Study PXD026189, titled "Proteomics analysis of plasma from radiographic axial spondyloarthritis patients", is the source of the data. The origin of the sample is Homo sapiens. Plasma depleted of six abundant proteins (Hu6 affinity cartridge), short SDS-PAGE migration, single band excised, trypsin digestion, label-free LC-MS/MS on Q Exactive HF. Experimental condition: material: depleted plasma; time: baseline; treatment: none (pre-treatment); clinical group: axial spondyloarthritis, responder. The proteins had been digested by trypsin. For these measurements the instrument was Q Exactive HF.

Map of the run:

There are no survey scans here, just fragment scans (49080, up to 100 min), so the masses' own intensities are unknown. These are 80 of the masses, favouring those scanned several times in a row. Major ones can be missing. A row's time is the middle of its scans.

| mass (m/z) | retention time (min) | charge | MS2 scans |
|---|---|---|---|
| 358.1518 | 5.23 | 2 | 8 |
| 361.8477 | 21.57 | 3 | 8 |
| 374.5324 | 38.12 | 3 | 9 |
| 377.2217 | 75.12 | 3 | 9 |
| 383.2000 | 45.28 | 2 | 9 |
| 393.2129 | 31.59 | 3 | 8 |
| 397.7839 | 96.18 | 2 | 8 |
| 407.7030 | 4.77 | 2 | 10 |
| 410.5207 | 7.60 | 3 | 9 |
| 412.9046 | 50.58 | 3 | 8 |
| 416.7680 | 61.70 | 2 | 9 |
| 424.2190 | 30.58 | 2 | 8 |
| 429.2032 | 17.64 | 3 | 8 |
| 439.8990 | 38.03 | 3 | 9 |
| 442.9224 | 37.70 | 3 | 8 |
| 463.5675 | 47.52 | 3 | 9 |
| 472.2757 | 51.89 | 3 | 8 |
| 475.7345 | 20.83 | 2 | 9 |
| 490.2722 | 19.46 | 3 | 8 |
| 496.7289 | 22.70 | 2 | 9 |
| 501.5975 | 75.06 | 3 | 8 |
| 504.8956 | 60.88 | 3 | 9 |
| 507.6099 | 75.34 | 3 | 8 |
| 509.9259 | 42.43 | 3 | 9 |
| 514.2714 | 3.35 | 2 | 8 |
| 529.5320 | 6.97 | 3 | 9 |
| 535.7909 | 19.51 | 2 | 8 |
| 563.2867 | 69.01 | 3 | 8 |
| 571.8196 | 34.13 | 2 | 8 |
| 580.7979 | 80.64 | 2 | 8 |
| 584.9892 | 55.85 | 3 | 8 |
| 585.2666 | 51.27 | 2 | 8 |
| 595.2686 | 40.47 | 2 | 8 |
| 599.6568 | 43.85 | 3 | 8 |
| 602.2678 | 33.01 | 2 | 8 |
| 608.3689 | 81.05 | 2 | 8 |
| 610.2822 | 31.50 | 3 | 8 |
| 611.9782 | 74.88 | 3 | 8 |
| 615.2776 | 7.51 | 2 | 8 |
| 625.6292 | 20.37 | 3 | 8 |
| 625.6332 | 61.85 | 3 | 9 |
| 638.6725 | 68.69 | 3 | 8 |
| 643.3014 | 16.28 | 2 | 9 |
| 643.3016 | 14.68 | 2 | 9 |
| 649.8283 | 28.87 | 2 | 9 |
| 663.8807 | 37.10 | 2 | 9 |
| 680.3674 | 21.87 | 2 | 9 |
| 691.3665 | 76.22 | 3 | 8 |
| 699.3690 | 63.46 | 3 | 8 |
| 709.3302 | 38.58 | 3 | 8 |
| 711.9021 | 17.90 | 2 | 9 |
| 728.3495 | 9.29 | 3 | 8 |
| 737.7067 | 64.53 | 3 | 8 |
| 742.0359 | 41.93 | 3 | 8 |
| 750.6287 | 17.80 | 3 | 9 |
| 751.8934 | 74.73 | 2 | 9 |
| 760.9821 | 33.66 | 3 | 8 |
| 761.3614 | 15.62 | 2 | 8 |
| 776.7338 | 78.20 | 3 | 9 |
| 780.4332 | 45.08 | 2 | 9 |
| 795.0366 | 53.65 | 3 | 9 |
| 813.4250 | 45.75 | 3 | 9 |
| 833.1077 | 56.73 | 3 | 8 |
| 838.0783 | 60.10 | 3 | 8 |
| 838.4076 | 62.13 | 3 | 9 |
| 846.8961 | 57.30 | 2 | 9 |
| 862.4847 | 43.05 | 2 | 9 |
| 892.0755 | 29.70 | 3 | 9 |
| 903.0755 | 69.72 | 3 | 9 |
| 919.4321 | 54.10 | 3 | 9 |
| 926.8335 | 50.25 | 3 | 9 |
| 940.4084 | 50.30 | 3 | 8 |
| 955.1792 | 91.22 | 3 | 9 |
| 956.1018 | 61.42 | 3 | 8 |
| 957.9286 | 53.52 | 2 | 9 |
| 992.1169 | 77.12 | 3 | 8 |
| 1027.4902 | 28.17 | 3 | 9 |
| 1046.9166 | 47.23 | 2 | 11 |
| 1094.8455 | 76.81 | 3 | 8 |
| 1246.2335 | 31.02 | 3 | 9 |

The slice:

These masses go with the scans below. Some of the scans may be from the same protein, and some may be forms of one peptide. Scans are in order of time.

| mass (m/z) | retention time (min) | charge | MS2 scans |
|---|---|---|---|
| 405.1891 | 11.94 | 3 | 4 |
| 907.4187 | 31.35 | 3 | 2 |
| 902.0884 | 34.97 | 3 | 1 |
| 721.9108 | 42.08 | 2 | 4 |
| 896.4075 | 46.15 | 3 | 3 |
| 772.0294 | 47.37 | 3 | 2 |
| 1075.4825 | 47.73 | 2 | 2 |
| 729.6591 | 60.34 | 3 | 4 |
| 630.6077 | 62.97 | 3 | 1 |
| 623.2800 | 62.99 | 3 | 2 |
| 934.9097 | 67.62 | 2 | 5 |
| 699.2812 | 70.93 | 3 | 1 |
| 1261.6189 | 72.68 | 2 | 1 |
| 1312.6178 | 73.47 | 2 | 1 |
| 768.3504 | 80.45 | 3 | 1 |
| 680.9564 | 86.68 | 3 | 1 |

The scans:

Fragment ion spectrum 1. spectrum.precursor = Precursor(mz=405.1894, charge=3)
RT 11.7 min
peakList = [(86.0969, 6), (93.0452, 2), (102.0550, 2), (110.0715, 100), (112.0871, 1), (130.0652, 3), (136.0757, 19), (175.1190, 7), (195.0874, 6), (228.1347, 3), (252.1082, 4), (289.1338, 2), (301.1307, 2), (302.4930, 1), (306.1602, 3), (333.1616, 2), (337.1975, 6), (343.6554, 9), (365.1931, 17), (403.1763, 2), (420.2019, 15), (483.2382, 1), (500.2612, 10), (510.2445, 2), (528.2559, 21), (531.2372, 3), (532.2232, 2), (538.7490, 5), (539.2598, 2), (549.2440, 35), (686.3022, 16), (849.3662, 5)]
Top hit: HGGLYHENMR - 99%
Protein: Complement factor H (CFH, P08603)
Peak annotations:
86.0969	immonium L/I
102.0550	immonium E
110.0715	immonium H
112.0871	immonium R-NH3
136.0757	immonium Y
175.1190	y(1)
195.0874	b(2)
228.1347	internal GGL
252.1082	b(3)
289.1338	y(2)-NH3
301.1307	internal YH
306.1602	y(2)
333.1616	b(6)++
337.1975	a(4)
343.6554	y(5)++
365.1931	b(4)
403.1763	y(3)-NH3
420.2019	y(3)
500.2612	a(5)
510.2445	y(8)++
528.2559	b(5)
531.2372	y(4)-H2O
532.2232	y(4)-NH3
538.7490	y(9)++
549.2440	y(4)
686.3022	y(5)
849.3662	y(6)

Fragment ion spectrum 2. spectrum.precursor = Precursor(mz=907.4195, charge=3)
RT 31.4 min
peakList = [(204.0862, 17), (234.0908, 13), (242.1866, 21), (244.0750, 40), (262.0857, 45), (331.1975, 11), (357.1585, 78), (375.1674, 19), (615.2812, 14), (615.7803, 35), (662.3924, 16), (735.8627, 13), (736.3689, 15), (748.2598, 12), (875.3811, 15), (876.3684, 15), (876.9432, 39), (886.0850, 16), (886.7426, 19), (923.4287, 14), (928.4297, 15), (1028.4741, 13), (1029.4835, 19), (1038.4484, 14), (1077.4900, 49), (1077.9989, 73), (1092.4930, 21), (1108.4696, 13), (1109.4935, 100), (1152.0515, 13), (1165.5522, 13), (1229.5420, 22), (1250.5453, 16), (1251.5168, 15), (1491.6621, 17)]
Top hit: C(cam)TLKPC(cam)DYPDIKHGGLYHENM(ox)R - 90%
Protein: Complement factor H (CFH, P08603)
Peak annotations:
234.0908	a(2)
242.1866	internal LK
244.0750	b(2)-H2O
262.0857	b(2)
357.1585	b(3)-H2O
375.1674	b(3)
615.2812	y(10)++
735.8627	y(12)++
736.3689	y(12)++ iso1
748.2598	internal PC(cam)DYPD
875.3811	b(7)
886.0850	precursor-CH4SO+++
923.4287	y(15)++
928.4297	b(16)++
1038.4484	b(8)
1077.4900	y(18)-CH4SO++
1077.9989	y(18)-CH4SO++ iso1
1092.4930	y(9)
1109.4935	y(18)++
1165.5522	y(10)-CH4SO
1229.5420	y(10)

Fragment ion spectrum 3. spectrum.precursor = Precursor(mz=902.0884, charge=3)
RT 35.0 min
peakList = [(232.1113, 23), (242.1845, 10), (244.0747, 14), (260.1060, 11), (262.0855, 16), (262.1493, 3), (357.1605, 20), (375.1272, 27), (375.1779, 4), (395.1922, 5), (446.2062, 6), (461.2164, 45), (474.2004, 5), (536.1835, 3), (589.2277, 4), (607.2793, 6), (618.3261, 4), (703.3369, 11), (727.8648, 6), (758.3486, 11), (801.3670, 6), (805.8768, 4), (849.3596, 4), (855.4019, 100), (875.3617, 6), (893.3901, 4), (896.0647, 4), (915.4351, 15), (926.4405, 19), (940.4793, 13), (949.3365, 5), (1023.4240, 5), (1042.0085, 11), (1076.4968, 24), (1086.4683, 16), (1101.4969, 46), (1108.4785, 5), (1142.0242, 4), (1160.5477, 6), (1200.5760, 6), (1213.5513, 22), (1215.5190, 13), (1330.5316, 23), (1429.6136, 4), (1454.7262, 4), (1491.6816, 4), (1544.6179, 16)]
Compared with scan 2, this peptide measures about 15.99 Da lighter. The peaks in common include that scan's b(2) and b(7). Shifted by that mass, divided by the ion's charge: that scan's y(9) to 1076.4968, y(10) to 1213.5513, y(10)++ to 607.2793, y(12)++ to 727.8648, y(15)++ to 915.4351.
Top hit: C(cam)TLKPC(cam)DYPDIKHGGLYHENMR - 90%
Protein: Complement factor H (CFH, P08603)
Peak annotations:
244.0747	b(2)-H2O
262.0855	b(2)
357.1605	b(3)-H2O
607.2793	y(10)++
727.8648	y(12)++
805.8768	b(13)-H2O++
849.3596	y(6)
875.3617	b(7)
896.0647	precursor-H2O+++
915.4351	y(15)++
1076.4968	y(9)
1101.4969	y(18)++
1213.5513	y(10)
1454.7262	y(12)
1491.6816	b(12)

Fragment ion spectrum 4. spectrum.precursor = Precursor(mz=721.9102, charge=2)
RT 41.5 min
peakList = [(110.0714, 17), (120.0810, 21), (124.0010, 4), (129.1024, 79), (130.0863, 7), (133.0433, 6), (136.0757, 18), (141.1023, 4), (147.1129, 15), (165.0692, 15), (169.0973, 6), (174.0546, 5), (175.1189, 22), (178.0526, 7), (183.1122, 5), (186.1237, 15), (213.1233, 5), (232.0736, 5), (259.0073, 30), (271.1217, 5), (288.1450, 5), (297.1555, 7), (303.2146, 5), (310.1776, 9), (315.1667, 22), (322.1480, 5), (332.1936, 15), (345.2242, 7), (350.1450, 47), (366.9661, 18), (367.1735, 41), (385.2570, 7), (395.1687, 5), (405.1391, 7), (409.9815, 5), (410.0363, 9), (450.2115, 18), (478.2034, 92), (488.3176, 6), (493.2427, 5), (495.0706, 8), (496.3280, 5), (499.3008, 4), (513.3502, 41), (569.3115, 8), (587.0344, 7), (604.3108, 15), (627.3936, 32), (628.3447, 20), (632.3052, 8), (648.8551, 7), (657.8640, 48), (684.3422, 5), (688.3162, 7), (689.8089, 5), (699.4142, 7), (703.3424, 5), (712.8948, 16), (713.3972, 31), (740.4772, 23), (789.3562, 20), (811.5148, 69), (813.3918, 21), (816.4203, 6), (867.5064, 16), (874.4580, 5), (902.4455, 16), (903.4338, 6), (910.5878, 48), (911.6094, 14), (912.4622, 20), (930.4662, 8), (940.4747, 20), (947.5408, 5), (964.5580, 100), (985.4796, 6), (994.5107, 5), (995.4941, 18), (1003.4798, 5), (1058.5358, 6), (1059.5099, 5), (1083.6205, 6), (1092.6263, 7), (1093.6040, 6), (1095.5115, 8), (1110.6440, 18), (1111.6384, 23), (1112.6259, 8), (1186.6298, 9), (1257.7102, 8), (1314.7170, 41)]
Top hit: KGEW(diox)VALNPLRK - 90%
Protein: Complement factor H (CFH, P08603)
Peak annotations:
129.1024	y(1)-H2O
130.0863	y(1)-NH3
147.1129	y(1)
169.0973	b(2)-NH3
186.1237	b(2)
297.1555	b(3)-H2O
303.2146	y(2)
315.1667	b(3)
405.1391	internal GEW(diox)
496.3280	y(4)-NH3
513.3502	y(4)
604.3108	a(5)
627.3936	y(5)
632.3052	b(5)
648.8551	b(11)++
657.8640	y(11)++
703.3424	b(6)
713.3972	precursor-NH3++
740.4772	y(6)
811.5148	y(7)
816.4203	b(7)
910.5878	y(8)
912.4622	b(8)-H2O
930.4662	b(8)
1111.6384	y(9)-NH3
1314.7170	y(11)

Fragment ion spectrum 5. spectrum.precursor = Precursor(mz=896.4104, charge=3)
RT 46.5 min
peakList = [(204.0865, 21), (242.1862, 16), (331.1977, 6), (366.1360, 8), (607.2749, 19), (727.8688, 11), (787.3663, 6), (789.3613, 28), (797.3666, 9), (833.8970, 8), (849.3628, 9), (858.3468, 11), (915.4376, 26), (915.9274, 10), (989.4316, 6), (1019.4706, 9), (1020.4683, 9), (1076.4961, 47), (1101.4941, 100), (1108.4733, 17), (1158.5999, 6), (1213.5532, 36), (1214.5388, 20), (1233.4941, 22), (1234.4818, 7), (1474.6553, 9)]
Top hit: C(pyrocam)TLKPC(cam)DYPDIKHGGLYHENMR - 35%
Protein: Complement factor H (CFH, P08603), if the peptide is right
Peak annotations:
242.1862	internal LK
607.2749	y(10)++
727.8688	y(12)++
797.3666	b(13)-H2O++
833.8970	y(14)++
849.3628	y(6)
858.3468	b(7)
915.4376	y(15)++
1019.4706	y(8)
1020.4683	y(8) iso1
1076.4961	y(9)
1101.4941	y(18)++
1213.5532	y(10)
1233.4941	b(10)
1474.6553	b(12)

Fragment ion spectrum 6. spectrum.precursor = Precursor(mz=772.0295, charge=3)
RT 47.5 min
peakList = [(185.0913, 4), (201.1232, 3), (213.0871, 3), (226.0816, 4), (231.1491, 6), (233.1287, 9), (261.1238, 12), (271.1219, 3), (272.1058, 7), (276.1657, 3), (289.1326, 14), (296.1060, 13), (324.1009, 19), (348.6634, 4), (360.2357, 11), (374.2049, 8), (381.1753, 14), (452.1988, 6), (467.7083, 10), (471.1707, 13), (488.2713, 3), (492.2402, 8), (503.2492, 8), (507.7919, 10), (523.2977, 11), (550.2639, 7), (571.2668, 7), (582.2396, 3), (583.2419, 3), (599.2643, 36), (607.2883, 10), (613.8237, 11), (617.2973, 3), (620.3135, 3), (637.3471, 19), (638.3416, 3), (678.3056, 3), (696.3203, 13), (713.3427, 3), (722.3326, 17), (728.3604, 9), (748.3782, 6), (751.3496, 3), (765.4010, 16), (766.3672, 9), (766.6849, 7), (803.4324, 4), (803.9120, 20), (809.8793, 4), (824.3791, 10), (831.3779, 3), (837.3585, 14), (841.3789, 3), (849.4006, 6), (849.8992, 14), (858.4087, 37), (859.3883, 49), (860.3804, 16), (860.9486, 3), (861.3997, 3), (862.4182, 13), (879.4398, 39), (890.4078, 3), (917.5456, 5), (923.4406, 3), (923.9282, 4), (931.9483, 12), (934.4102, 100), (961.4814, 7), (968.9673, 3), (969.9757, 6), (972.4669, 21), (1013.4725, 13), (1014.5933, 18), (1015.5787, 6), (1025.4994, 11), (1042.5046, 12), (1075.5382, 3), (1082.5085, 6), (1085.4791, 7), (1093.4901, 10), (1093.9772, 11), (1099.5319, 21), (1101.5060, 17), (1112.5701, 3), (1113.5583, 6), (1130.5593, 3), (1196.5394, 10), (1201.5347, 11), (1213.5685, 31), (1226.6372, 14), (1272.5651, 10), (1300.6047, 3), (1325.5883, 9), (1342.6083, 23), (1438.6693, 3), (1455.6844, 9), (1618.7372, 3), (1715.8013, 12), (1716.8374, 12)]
Top hit: KC(cam)YFPYLENGYNQNYGRK - 99%
Protein: Complement factor H (CFH, P08603) (or a close relative)
Peak annotations:
233.1287	internal PY-CO
261.1238	internal PY
271.1219	b(2)-H2O
272.1058	b(2)-NH3
289.1326	b(2)
296.1060	internal C(cam)Y-CO
324.1009	internal C(cam)Y
348.6634	b(5)++
360.2357	y(3)
374.2049	internal PYL
452.1988	b(3)
471.1707	internal C(cam)YF
503.2492	internal PYLE
523.2977	y(4)
550.2639	y(9)++
571.2668	a(4)
582.2396	b(4)-NH3
599.2643	b(4)
607.2883	y(10)++
620.3135	y(5)-NH3
637.3471	y(5)
678.3056	b(5)-H2O
696.3203	b(5)
728.3604	y(12)++
748.3782	y(6)-NH3
765.4010	y(6)
766.3672	precursor-NH3+++
809.8793	y(13)++
841.3789	b(6)-H2O
849.4006	y(14)-H2O++
849.8992	y(14)-NH3++
858.4087	y(14)++
859.3883	b(6)
862.4182	y(7)-NH3
879.4398	y(7)
923.4406	y(15)-NH3++
931.9483	y(15)++
972.4669	b(7)
1013.4725	y(16)++
1025.4994	y(8)-NH3
1042.5046	y(8)
1082.5085	y(9)-NH3
1093.4901	y(17)++
1099.5319	y(9)
1101.5060	b(8)
1196.5394	y(10)-NH3
1213.5685	y(10)
1272.5651	b(10)
1325.5883	y(11)-NH3
1342.6083	y(11)
1438.6693	y(12)-NH3
1455.6844	y(12)
1618.7372	y(13)
1715.8013	y(14)

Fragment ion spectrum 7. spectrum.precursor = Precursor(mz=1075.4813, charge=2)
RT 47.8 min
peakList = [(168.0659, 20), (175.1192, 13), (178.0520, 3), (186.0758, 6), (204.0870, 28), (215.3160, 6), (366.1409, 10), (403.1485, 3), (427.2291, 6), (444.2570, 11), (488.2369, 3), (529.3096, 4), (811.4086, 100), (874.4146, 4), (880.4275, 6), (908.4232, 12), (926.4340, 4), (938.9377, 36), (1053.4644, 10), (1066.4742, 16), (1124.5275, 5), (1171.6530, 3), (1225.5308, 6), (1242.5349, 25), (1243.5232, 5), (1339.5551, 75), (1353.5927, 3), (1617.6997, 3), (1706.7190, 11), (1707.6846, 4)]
Top hit: TGDEITYQC(cam)RN(deam)GFYPATR - 90%
Protein: Complement factor H (CFH, P08603)
Peak annotations:
175.1192	y(1)
403.1485	b(4)
427.2291	y(4)-NH3
444.2570	y(4)
811.4086	y(7)
874.4146	y(14)++
908.4232	y(8)-H2O
926.4340	y(8)
938.9377	y(15)++
1066.4742	precursor-H2O++
1225.5308	y(10)-NH3
1339.5551	b(11)
1353.5927	y(11)-NH3
1617.6997	y(13)-NH3
1706.7190	b(14)

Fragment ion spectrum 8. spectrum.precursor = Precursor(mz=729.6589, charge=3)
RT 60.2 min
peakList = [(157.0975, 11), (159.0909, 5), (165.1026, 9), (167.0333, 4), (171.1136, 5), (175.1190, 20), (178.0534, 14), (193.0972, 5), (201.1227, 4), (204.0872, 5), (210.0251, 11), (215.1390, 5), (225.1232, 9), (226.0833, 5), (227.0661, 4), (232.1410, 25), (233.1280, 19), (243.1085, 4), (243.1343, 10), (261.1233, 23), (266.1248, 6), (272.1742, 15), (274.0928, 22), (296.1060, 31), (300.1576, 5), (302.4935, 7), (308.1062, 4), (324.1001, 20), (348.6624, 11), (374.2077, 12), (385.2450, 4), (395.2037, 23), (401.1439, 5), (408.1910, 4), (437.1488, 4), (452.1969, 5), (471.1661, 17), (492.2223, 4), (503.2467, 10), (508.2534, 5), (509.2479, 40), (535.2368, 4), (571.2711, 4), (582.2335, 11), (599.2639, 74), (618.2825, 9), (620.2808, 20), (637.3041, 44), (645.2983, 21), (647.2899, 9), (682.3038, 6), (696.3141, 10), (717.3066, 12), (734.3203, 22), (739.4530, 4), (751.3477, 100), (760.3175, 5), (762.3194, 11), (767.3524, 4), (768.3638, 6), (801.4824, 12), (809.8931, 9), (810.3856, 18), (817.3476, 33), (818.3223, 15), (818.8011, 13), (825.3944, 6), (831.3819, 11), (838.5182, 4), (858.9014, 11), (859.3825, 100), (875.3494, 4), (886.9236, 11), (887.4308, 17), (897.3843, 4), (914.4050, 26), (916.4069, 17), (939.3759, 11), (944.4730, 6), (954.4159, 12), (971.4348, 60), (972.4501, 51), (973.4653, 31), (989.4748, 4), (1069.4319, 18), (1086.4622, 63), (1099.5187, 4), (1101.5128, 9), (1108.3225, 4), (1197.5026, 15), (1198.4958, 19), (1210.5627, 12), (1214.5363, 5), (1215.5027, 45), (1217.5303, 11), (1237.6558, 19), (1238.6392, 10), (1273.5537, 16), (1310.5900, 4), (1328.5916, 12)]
Against scan 6, the neutral mass is about 127.11 Da lighter. Shared peaks include that scan's b(3), b(4), b(5), b(5)++, b(6) and b(8). Shifted by that mass: scan 6's y(10) to 1086.4622 (y(9) here), y(11) to 1215.5027 (y(10) here), y(12) to 1328.5916 (y(11) here).
Top hit: KC(cam)YFPYLEN(deam)GYNQNYGR - 99%
Protein: Complement factor H (CFH, P08603) (or a close relative)
Peak annotations:
175.1190	y(1)
215.1390	internal LE-CO
225.1232	internal LE-H2O
232.1410	y(2)
233.1280	internal PY-CO
243.1085	internal NQ
243.1343	internal LE
261.1233	internal PY
296.1060	internal C(cam)Y-CO
324.1001	internal C(cam)Y
348.6624	b(5)++
374.2077	internal PYL
395.2037	y(3)
408.1910	internal YFP
452.1969	b(3)
471.1661	internal C(cam)YF
492.2223	y(4)-NH3
503.2467	internal PYLE
509.2479	y(4)
571.2711	a(4)
582.2335	b(4)-NH3
599.2639	b(4)
620.2808	y(5)-NH3
637.3041	y(5)
696.3141	b(5)
734.3203	y(6)-NH3
751.3477	y(6)
831.3819	a(6)
859.3825	b(6)
897.3843	y(7)-NH3
914.4050	y(7)
954.4159	y(8)-NH3
971.4348	y(8)
1069.4319	y(9)-NH3
1086.4622	y(9)
1101.5128	b(8)
1197.5026	y(10)-H2O
1198.4958	y(10)-H2O iso1
1215.5027	y(10)
1273.5537	b(10)
1310.5900	y(11)-H2O
1328.5916	y(11)

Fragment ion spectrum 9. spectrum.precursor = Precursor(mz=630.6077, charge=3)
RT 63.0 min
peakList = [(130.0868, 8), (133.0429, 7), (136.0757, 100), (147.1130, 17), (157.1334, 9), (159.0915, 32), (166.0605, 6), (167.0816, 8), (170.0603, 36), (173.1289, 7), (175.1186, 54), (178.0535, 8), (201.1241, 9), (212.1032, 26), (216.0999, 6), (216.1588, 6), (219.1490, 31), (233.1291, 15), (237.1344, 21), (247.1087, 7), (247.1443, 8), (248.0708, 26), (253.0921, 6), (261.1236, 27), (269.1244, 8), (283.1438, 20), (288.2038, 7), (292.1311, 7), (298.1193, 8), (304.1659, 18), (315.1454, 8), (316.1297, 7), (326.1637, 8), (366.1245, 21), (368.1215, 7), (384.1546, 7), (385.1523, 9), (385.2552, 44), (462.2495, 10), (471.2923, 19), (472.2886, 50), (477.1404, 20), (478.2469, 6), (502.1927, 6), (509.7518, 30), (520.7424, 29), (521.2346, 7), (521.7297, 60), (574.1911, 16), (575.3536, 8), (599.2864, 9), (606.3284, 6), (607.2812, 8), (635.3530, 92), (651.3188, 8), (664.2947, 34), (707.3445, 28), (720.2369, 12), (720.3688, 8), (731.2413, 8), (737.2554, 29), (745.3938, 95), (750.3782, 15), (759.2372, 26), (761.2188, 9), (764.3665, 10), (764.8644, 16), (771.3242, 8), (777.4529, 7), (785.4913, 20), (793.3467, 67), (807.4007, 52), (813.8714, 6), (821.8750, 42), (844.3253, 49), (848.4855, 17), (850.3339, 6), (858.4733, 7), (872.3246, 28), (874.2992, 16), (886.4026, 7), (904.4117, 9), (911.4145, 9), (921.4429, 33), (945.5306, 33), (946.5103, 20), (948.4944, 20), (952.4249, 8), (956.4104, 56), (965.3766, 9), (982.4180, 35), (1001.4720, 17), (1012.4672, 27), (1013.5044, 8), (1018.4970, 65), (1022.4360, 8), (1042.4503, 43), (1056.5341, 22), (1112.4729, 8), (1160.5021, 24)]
Top hit: unassigned

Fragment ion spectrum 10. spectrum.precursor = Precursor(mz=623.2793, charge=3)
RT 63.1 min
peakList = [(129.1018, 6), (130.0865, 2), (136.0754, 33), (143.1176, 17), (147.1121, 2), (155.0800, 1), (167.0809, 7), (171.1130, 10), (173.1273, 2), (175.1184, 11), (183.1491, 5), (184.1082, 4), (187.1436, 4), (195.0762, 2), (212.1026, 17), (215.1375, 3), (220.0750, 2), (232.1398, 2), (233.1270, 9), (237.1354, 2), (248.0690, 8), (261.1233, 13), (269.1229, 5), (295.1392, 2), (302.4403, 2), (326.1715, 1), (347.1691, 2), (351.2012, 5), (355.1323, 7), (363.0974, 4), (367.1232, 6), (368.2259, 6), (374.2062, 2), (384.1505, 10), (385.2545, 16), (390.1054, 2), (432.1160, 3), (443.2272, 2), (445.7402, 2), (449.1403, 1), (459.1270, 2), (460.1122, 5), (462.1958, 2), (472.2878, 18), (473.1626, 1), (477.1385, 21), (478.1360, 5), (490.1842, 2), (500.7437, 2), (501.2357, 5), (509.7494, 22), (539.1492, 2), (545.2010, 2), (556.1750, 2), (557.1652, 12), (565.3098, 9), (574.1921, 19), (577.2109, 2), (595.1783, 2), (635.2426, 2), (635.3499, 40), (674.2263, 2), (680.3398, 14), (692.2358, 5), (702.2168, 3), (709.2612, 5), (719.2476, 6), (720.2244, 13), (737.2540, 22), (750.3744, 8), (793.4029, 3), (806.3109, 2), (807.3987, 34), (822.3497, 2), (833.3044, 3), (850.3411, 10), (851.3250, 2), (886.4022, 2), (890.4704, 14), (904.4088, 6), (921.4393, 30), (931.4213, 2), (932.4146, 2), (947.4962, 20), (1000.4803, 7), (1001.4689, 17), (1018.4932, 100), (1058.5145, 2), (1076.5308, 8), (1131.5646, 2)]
Top hit: SC(cam)DNPYIPNGDYSPLR - 99%
Protein: Complement factor H (CFH, P08603)
Peak annotations:
136.0754	immonium Y
175.1184	y(1)
184.1082	internal NP-CO
212.1026	internal NP
220.0750	a(2)
233.1270	internal PY-CO
248.0690	b(2)
261.1233	internal PY
269.1229	internal PNG
363.0974	b(3)
368.2259	y(3)-NH3
374.2062	internal PYI
384.1505	internal PNGD
385.2545	y(3)
390.1054	internal C(cam)DN
449.1403	a(4)
459.1270	b(4)-H2O
460.1122	b(4)-NH3
472.2878	y(4)
477.1385	b(4)
500.7437	y(9)-H2O++
501.2357	y(9)-NH3++
509.7494	y(9)++
556.1750	b(5)-H2O
557.1652	b(5)-NH3
574.1921	b(5)
635.3499	y(5)
709.2612	a(6)
719.2476	b(6)-H2O
720.2244	b(6)-NH3
737.2540	b(6)
750.3744	y(6)
807.3987	y(7)
833.3044	b(7)-NH3
850.3411	b(7)
904.4088	y(8)-NH3
921.4393	y(8)
1000.4803	y(9)-H2O
1001.4689	y(9)-NH3
1018.4932	y(9)

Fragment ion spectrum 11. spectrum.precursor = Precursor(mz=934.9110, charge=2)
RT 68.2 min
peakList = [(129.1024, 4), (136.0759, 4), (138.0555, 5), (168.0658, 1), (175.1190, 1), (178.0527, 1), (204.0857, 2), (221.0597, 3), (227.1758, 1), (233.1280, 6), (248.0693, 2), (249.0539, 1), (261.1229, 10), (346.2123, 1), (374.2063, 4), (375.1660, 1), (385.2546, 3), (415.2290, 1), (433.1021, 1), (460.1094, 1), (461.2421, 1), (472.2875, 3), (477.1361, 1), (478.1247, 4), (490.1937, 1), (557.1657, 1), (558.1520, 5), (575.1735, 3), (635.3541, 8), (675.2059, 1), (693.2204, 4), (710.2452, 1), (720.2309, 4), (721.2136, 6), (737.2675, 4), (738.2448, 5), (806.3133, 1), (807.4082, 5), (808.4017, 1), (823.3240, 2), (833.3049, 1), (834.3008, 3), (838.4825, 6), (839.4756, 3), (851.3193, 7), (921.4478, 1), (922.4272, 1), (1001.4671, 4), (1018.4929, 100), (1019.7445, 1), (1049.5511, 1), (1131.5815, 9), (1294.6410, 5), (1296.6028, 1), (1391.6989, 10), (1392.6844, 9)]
Compared with scan 10, the neutral mass is about 0.99 Da heavier. Recurring here: scan 10's b(2), y(1), y(3), y(4), y(5), y(7), y(8) and y(9). Shifted by that mass: that scan's b(4) to 478.1247, b(5) to 575.1735, b(6) to 738.2448, b(7) to 851.3193.
Top hit: SC(cam)DN(deam)PYIPNGDYSPLR - 90%
Protein: Complement factor H (CFH, P08603)
Peak annotations:
136.0759	immonium Y
175.1190	y(1)
233.1280	internal PY-CO
248.0693	b(2)
261.1229	internal PY
374.2063	internal PYI
385.2546	y(3)
460.1094	b(4)-H2O
461.2421	internal YSPL
472.2875	y(4)
478.1247	b(4)
557.1657	b(5)-H2O
558.1520	b(5)-NH3
575.1735	b(5)
635.3541	y(5)
710.2452	a(6)
720.2309	b(6)-H2O
721.2136	b(6)-NH3
738.2448	b(6)
807.4082	y(7)
823.3240	a(7)
833.3049	b(7)-H2O
834.3008	b(7)-NH3
851.3193	b(7)
921.4478	y(8)
1001.4671	y(9)-NH3
1018.4929	y(9)
1131.5815	y(10)
1294.6410	y(11)
1391.6989	y(12)

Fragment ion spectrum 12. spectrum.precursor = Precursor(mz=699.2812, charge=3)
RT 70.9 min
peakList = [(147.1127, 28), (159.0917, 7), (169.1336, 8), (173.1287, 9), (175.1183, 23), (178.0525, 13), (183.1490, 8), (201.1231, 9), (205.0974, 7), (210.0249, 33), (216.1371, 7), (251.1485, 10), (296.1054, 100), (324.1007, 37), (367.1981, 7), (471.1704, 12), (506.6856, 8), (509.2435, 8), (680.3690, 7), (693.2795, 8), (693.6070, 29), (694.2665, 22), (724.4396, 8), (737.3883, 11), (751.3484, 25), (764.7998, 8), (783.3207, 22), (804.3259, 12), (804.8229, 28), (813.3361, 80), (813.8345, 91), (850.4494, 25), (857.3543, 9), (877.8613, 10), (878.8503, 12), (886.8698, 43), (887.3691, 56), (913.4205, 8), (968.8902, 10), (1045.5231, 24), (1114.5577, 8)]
Top hit: C(cam)YFPYLENGYNQNYGR, carrying a calcium ion in place of two protons (+37.947 Da) at an undetermined site - 40%
Protein: Complement factor H (CFH, P08603) (or a close relative), if the peptide is right
Peak annotations:
175.1183	y(1)
296.1054	a(2)
324.1007	b(2)
471.1704	b(3)
509.2435	y(4)
693.2795	precursor-H2O+++
693.6070	precursor-NH3+++
751.3484	y(6)
764.7998	y(12)++
804.3259	y(13)-H2O++
804.8229	y(13)-NH3++
813.3361	y(13)++
813.8345	y(13)++ iso1
877.8613	y(14)-H2O++
886.8698	y(14)++
887.3691	y(14)++ iso1

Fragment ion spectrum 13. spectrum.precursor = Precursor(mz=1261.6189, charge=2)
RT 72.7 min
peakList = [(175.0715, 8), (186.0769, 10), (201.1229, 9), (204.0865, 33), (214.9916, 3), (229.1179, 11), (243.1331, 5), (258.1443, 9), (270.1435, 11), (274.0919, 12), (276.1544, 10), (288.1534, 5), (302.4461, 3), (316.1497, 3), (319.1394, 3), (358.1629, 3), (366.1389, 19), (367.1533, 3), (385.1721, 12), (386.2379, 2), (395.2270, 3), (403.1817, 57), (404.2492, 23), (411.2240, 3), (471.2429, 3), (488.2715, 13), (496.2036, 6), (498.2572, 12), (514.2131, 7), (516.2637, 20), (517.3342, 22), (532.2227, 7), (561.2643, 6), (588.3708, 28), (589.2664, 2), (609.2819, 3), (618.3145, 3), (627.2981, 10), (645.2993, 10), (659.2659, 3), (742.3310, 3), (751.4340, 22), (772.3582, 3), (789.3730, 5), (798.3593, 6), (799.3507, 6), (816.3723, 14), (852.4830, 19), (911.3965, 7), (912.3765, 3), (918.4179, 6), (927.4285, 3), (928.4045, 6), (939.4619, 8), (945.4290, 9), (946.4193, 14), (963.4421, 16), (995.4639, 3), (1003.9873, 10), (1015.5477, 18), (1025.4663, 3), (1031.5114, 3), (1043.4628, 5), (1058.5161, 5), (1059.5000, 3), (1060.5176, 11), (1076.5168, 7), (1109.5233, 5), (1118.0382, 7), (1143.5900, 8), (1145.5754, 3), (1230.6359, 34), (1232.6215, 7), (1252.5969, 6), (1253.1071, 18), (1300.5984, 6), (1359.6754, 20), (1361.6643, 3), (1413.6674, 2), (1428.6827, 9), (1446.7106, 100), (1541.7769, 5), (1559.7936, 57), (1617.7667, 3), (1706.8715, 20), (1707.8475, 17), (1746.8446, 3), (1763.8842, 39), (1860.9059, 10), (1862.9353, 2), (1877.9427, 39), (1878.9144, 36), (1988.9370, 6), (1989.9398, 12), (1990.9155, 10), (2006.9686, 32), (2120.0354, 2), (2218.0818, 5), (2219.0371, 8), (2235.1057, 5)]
Top hit: SSIDIENGFISESQYTYALKEK - 99%
Protein: Complement factor H (CFH, P08603)
Peak annotations:
175.0715	b(2)
201.1229	internal SI
229.1179	internal ID
243.1331	internal IE
258.1443	y(2)-H2O
270.1435	b(3)-H2O
276.1544	y(2)
288.1534	b(3)
316.1497	internal SID
319.1394	internal NGF
358.1629	internal DIE
385.1721	b(4)-H2O
386.2379	y(3)-H2O
403.1817	b(4)
404.2492	y(3)
471.2429	internal IDIE
488.2715	a(5)
498.2572	b(5)-H2O
516.2637	b(5)
517.3342	y(4)
588.3708	y(5)
627.2981	b(6)-H2O
645.2993	b(6)
742.3310	b(7)-NH3
751.4340	y(6)
798.3593	b(8)-H2O
799.3507	b(8)-NH3
816.3723	b(8)
852.4830	y(7)
939.4619	y(16)++
945.4290	b(9)-H2O
946.4193	b(9)-NH3
963.4421	b(9)
995.4639	y(17)-NH3++
1003.9873	y(17)++
1015.5477	y(8)
1058.5161	b(10)-H2O
1059.5000	b(10)-NH3
1060.5176	y(18)++
1076.5168	b(10)
1109.5233	y(19)-NH3++
1118.0382	y(19)++
1143.5900	y(9)
1230.6359	y(10)
1252.5969	precursor-H2O++
1253.1071	precursor-NH3++
1359.6754	y(11)
1428.6827	y(12)-H2O
1446.7106	y(12)
1541.7769	y(13)-H2O
1559.7936	y(13)
1706.8715	y(14)
1746.8446	y(15)-NH3
1763.8842	y(15)
1860.9059	y(16)-NH3
1877.9427	y(16)
1988.9370	y(17)-H2O
1989.9398	y(17)-NH3
2006.9686	y(17)
2120.0354	y(18)
2235.1057	y(19)

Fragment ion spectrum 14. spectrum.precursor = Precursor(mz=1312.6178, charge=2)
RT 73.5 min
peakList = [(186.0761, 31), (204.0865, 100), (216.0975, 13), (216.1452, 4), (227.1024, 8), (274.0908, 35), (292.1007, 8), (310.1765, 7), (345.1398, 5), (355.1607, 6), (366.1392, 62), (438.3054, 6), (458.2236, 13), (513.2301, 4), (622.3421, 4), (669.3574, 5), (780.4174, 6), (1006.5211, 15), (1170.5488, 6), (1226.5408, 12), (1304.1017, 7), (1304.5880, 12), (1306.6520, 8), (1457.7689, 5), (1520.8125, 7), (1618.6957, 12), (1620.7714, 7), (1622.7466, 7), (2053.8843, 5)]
Top hit: NTEILTGSWSDQTYPEGTQAIYK, carrying a sodium ion in place of a proton (+21.982 Da) at an undetermined site - 40%
Protein: Complement factor H (CFH, P08603), if the peptide is right
Peak annotations:
216.0975	b(2)
310.1765	y(2)
345.1398	b(3)
458.2236	b(4)
513.2301	internal PEGTQ
780.4174	y(7)
1006.5211	y(9)
1226.5408	b(11)
1304.1017	precursor-NH3++
1618.6957	b(14)
1622.7466	y(14)
2053.8843	y(18)

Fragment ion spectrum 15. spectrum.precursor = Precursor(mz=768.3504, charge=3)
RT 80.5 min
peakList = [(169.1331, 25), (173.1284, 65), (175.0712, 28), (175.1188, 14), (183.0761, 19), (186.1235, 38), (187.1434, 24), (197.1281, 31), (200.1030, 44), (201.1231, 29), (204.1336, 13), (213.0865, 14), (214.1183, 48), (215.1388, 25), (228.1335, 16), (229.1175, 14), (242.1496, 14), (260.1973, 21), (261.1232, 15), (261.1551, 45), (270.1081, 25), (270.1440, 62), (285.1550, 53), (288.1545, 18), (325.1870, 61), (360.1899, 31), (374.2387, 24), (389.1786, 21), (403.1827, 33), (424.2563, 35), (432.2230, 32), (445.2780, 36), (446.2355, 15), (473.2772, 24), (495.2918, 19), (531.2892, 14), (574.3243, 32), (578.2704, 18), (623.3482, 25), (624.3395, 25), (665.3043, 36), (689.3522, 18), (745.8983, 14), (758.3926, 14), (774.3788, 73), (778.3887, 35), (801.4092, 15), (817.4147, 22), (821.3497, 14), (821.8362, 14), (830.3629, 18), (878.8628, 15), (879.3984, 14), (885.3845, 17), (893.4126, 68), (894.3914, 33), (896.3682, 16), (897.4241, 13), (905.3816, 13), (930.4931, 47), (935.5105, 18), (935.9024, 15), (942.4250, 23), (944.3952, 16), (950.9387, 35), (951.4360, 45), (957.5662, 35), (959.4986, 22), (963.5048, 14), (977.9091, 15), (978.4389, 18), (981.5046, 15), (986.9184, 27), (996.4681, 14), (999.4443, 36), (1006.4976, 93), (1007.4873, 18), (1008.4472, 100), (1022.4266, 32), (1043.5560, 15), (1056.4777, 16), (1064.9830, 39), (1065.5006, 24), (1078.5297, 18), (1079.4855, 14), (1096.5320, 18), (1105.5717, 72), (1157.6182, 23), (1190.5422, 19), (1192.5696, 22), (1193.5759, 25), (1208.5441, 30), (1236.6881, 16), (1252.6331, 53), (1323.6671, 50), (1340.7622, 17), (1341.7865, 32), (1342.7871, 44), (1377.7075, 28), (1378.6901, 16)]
Top hit: unidentified

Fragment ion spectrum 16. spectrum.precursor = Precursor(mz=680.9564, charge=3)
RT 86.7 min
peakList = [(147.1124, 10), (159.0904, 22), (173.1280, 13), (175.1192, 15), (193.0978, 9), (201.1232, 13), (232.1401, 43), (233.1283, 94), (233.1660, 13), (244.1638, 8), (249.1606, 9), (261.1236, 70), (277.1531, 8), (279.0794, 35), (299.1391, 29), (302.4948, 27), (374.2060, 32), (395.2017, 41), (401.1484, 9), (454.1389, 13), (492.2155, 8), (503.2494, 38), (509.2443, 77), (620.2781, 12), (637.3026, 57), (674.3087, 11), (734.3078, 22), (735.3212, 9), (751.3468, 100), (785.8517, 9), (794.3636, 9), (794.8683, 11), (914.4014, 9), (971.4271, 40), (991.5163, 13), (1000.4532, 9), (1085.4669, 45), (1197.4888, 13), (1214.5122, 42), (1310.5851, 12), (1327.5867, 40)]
Top hit: unknown

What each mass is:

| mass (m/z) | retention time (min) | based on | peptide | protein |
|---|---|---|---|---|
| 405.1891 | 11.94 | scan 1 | HGGLYHENMR | CFH |
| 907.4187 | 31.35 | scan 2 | C(cam)TLKPC(cam)DYPDIKHGGLYHENM(ox)R | CFH |
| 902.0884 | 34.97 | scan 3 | C(cam)TLKPC(cam)DYPDIKHGGLYHENMR | CFH |
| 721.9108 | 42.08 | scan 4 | KGEW(diox)VALNPLRK | CFH |
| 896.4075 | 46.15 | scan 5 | C(pyrocam)TLKPC(cam)DYPDIKHGGLYHENMR (only a guess) | CFH, if the peptide is right |
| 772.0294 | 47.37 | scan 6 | KC(cam)YFPYLENGYNQNYGRK | CFH (or a close relative) |
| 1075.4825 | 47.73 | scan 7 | TGDEITYQC(cam)RN(deam)GFYPATR | CFH |
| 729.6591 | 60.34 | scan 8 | KC(cam)YFPYLEN(deam)GYNQNYGR | CFH (or a close relative) |
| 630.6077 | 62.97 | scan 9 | unassigned | - |
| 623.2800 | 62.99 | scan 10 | SC(cam)DNPYIPNGDYSPLR | CFH |
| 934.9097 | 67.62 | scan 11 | SC(cam)DN(deam)PYIPNGDYSPLR | CFH |
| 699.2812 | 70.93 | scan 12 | C(cam)YFPYLENGYNQNYGR and a calcium ion in place of two protons (+37.947 Da), position not fixed by the fragments (only a guess) | CFH (or a close relative), if the peptide is right |
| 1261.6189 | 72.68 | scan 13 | SSIDIENGFISESQYTYALKEK | CFH |
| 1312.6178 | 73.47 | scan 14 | NTEILTGSWSDQTYPEGTQAIYK, carrying a sodium ion in place of a proton (+21.982 Da) at an undetermined site (only a guess) | CFH, if the peptide is right |
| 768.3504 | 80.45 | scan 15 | unassigned | - |
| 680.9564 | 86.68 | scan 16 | unassigned | - |

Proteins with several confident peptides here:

- Scans 1, 2, 3, 4, 6, 7, 8, 10, 11 and 13: 8 peptides of Complement factor H (CFH, P08603). These scans cover residues 68-79, 266-281, 286-303, 320-341, 388-405 and 451-472 of its 1231 residues. 2 of the peptides could also come from a close relative. Scans 5, 12 and 14 may belong here too.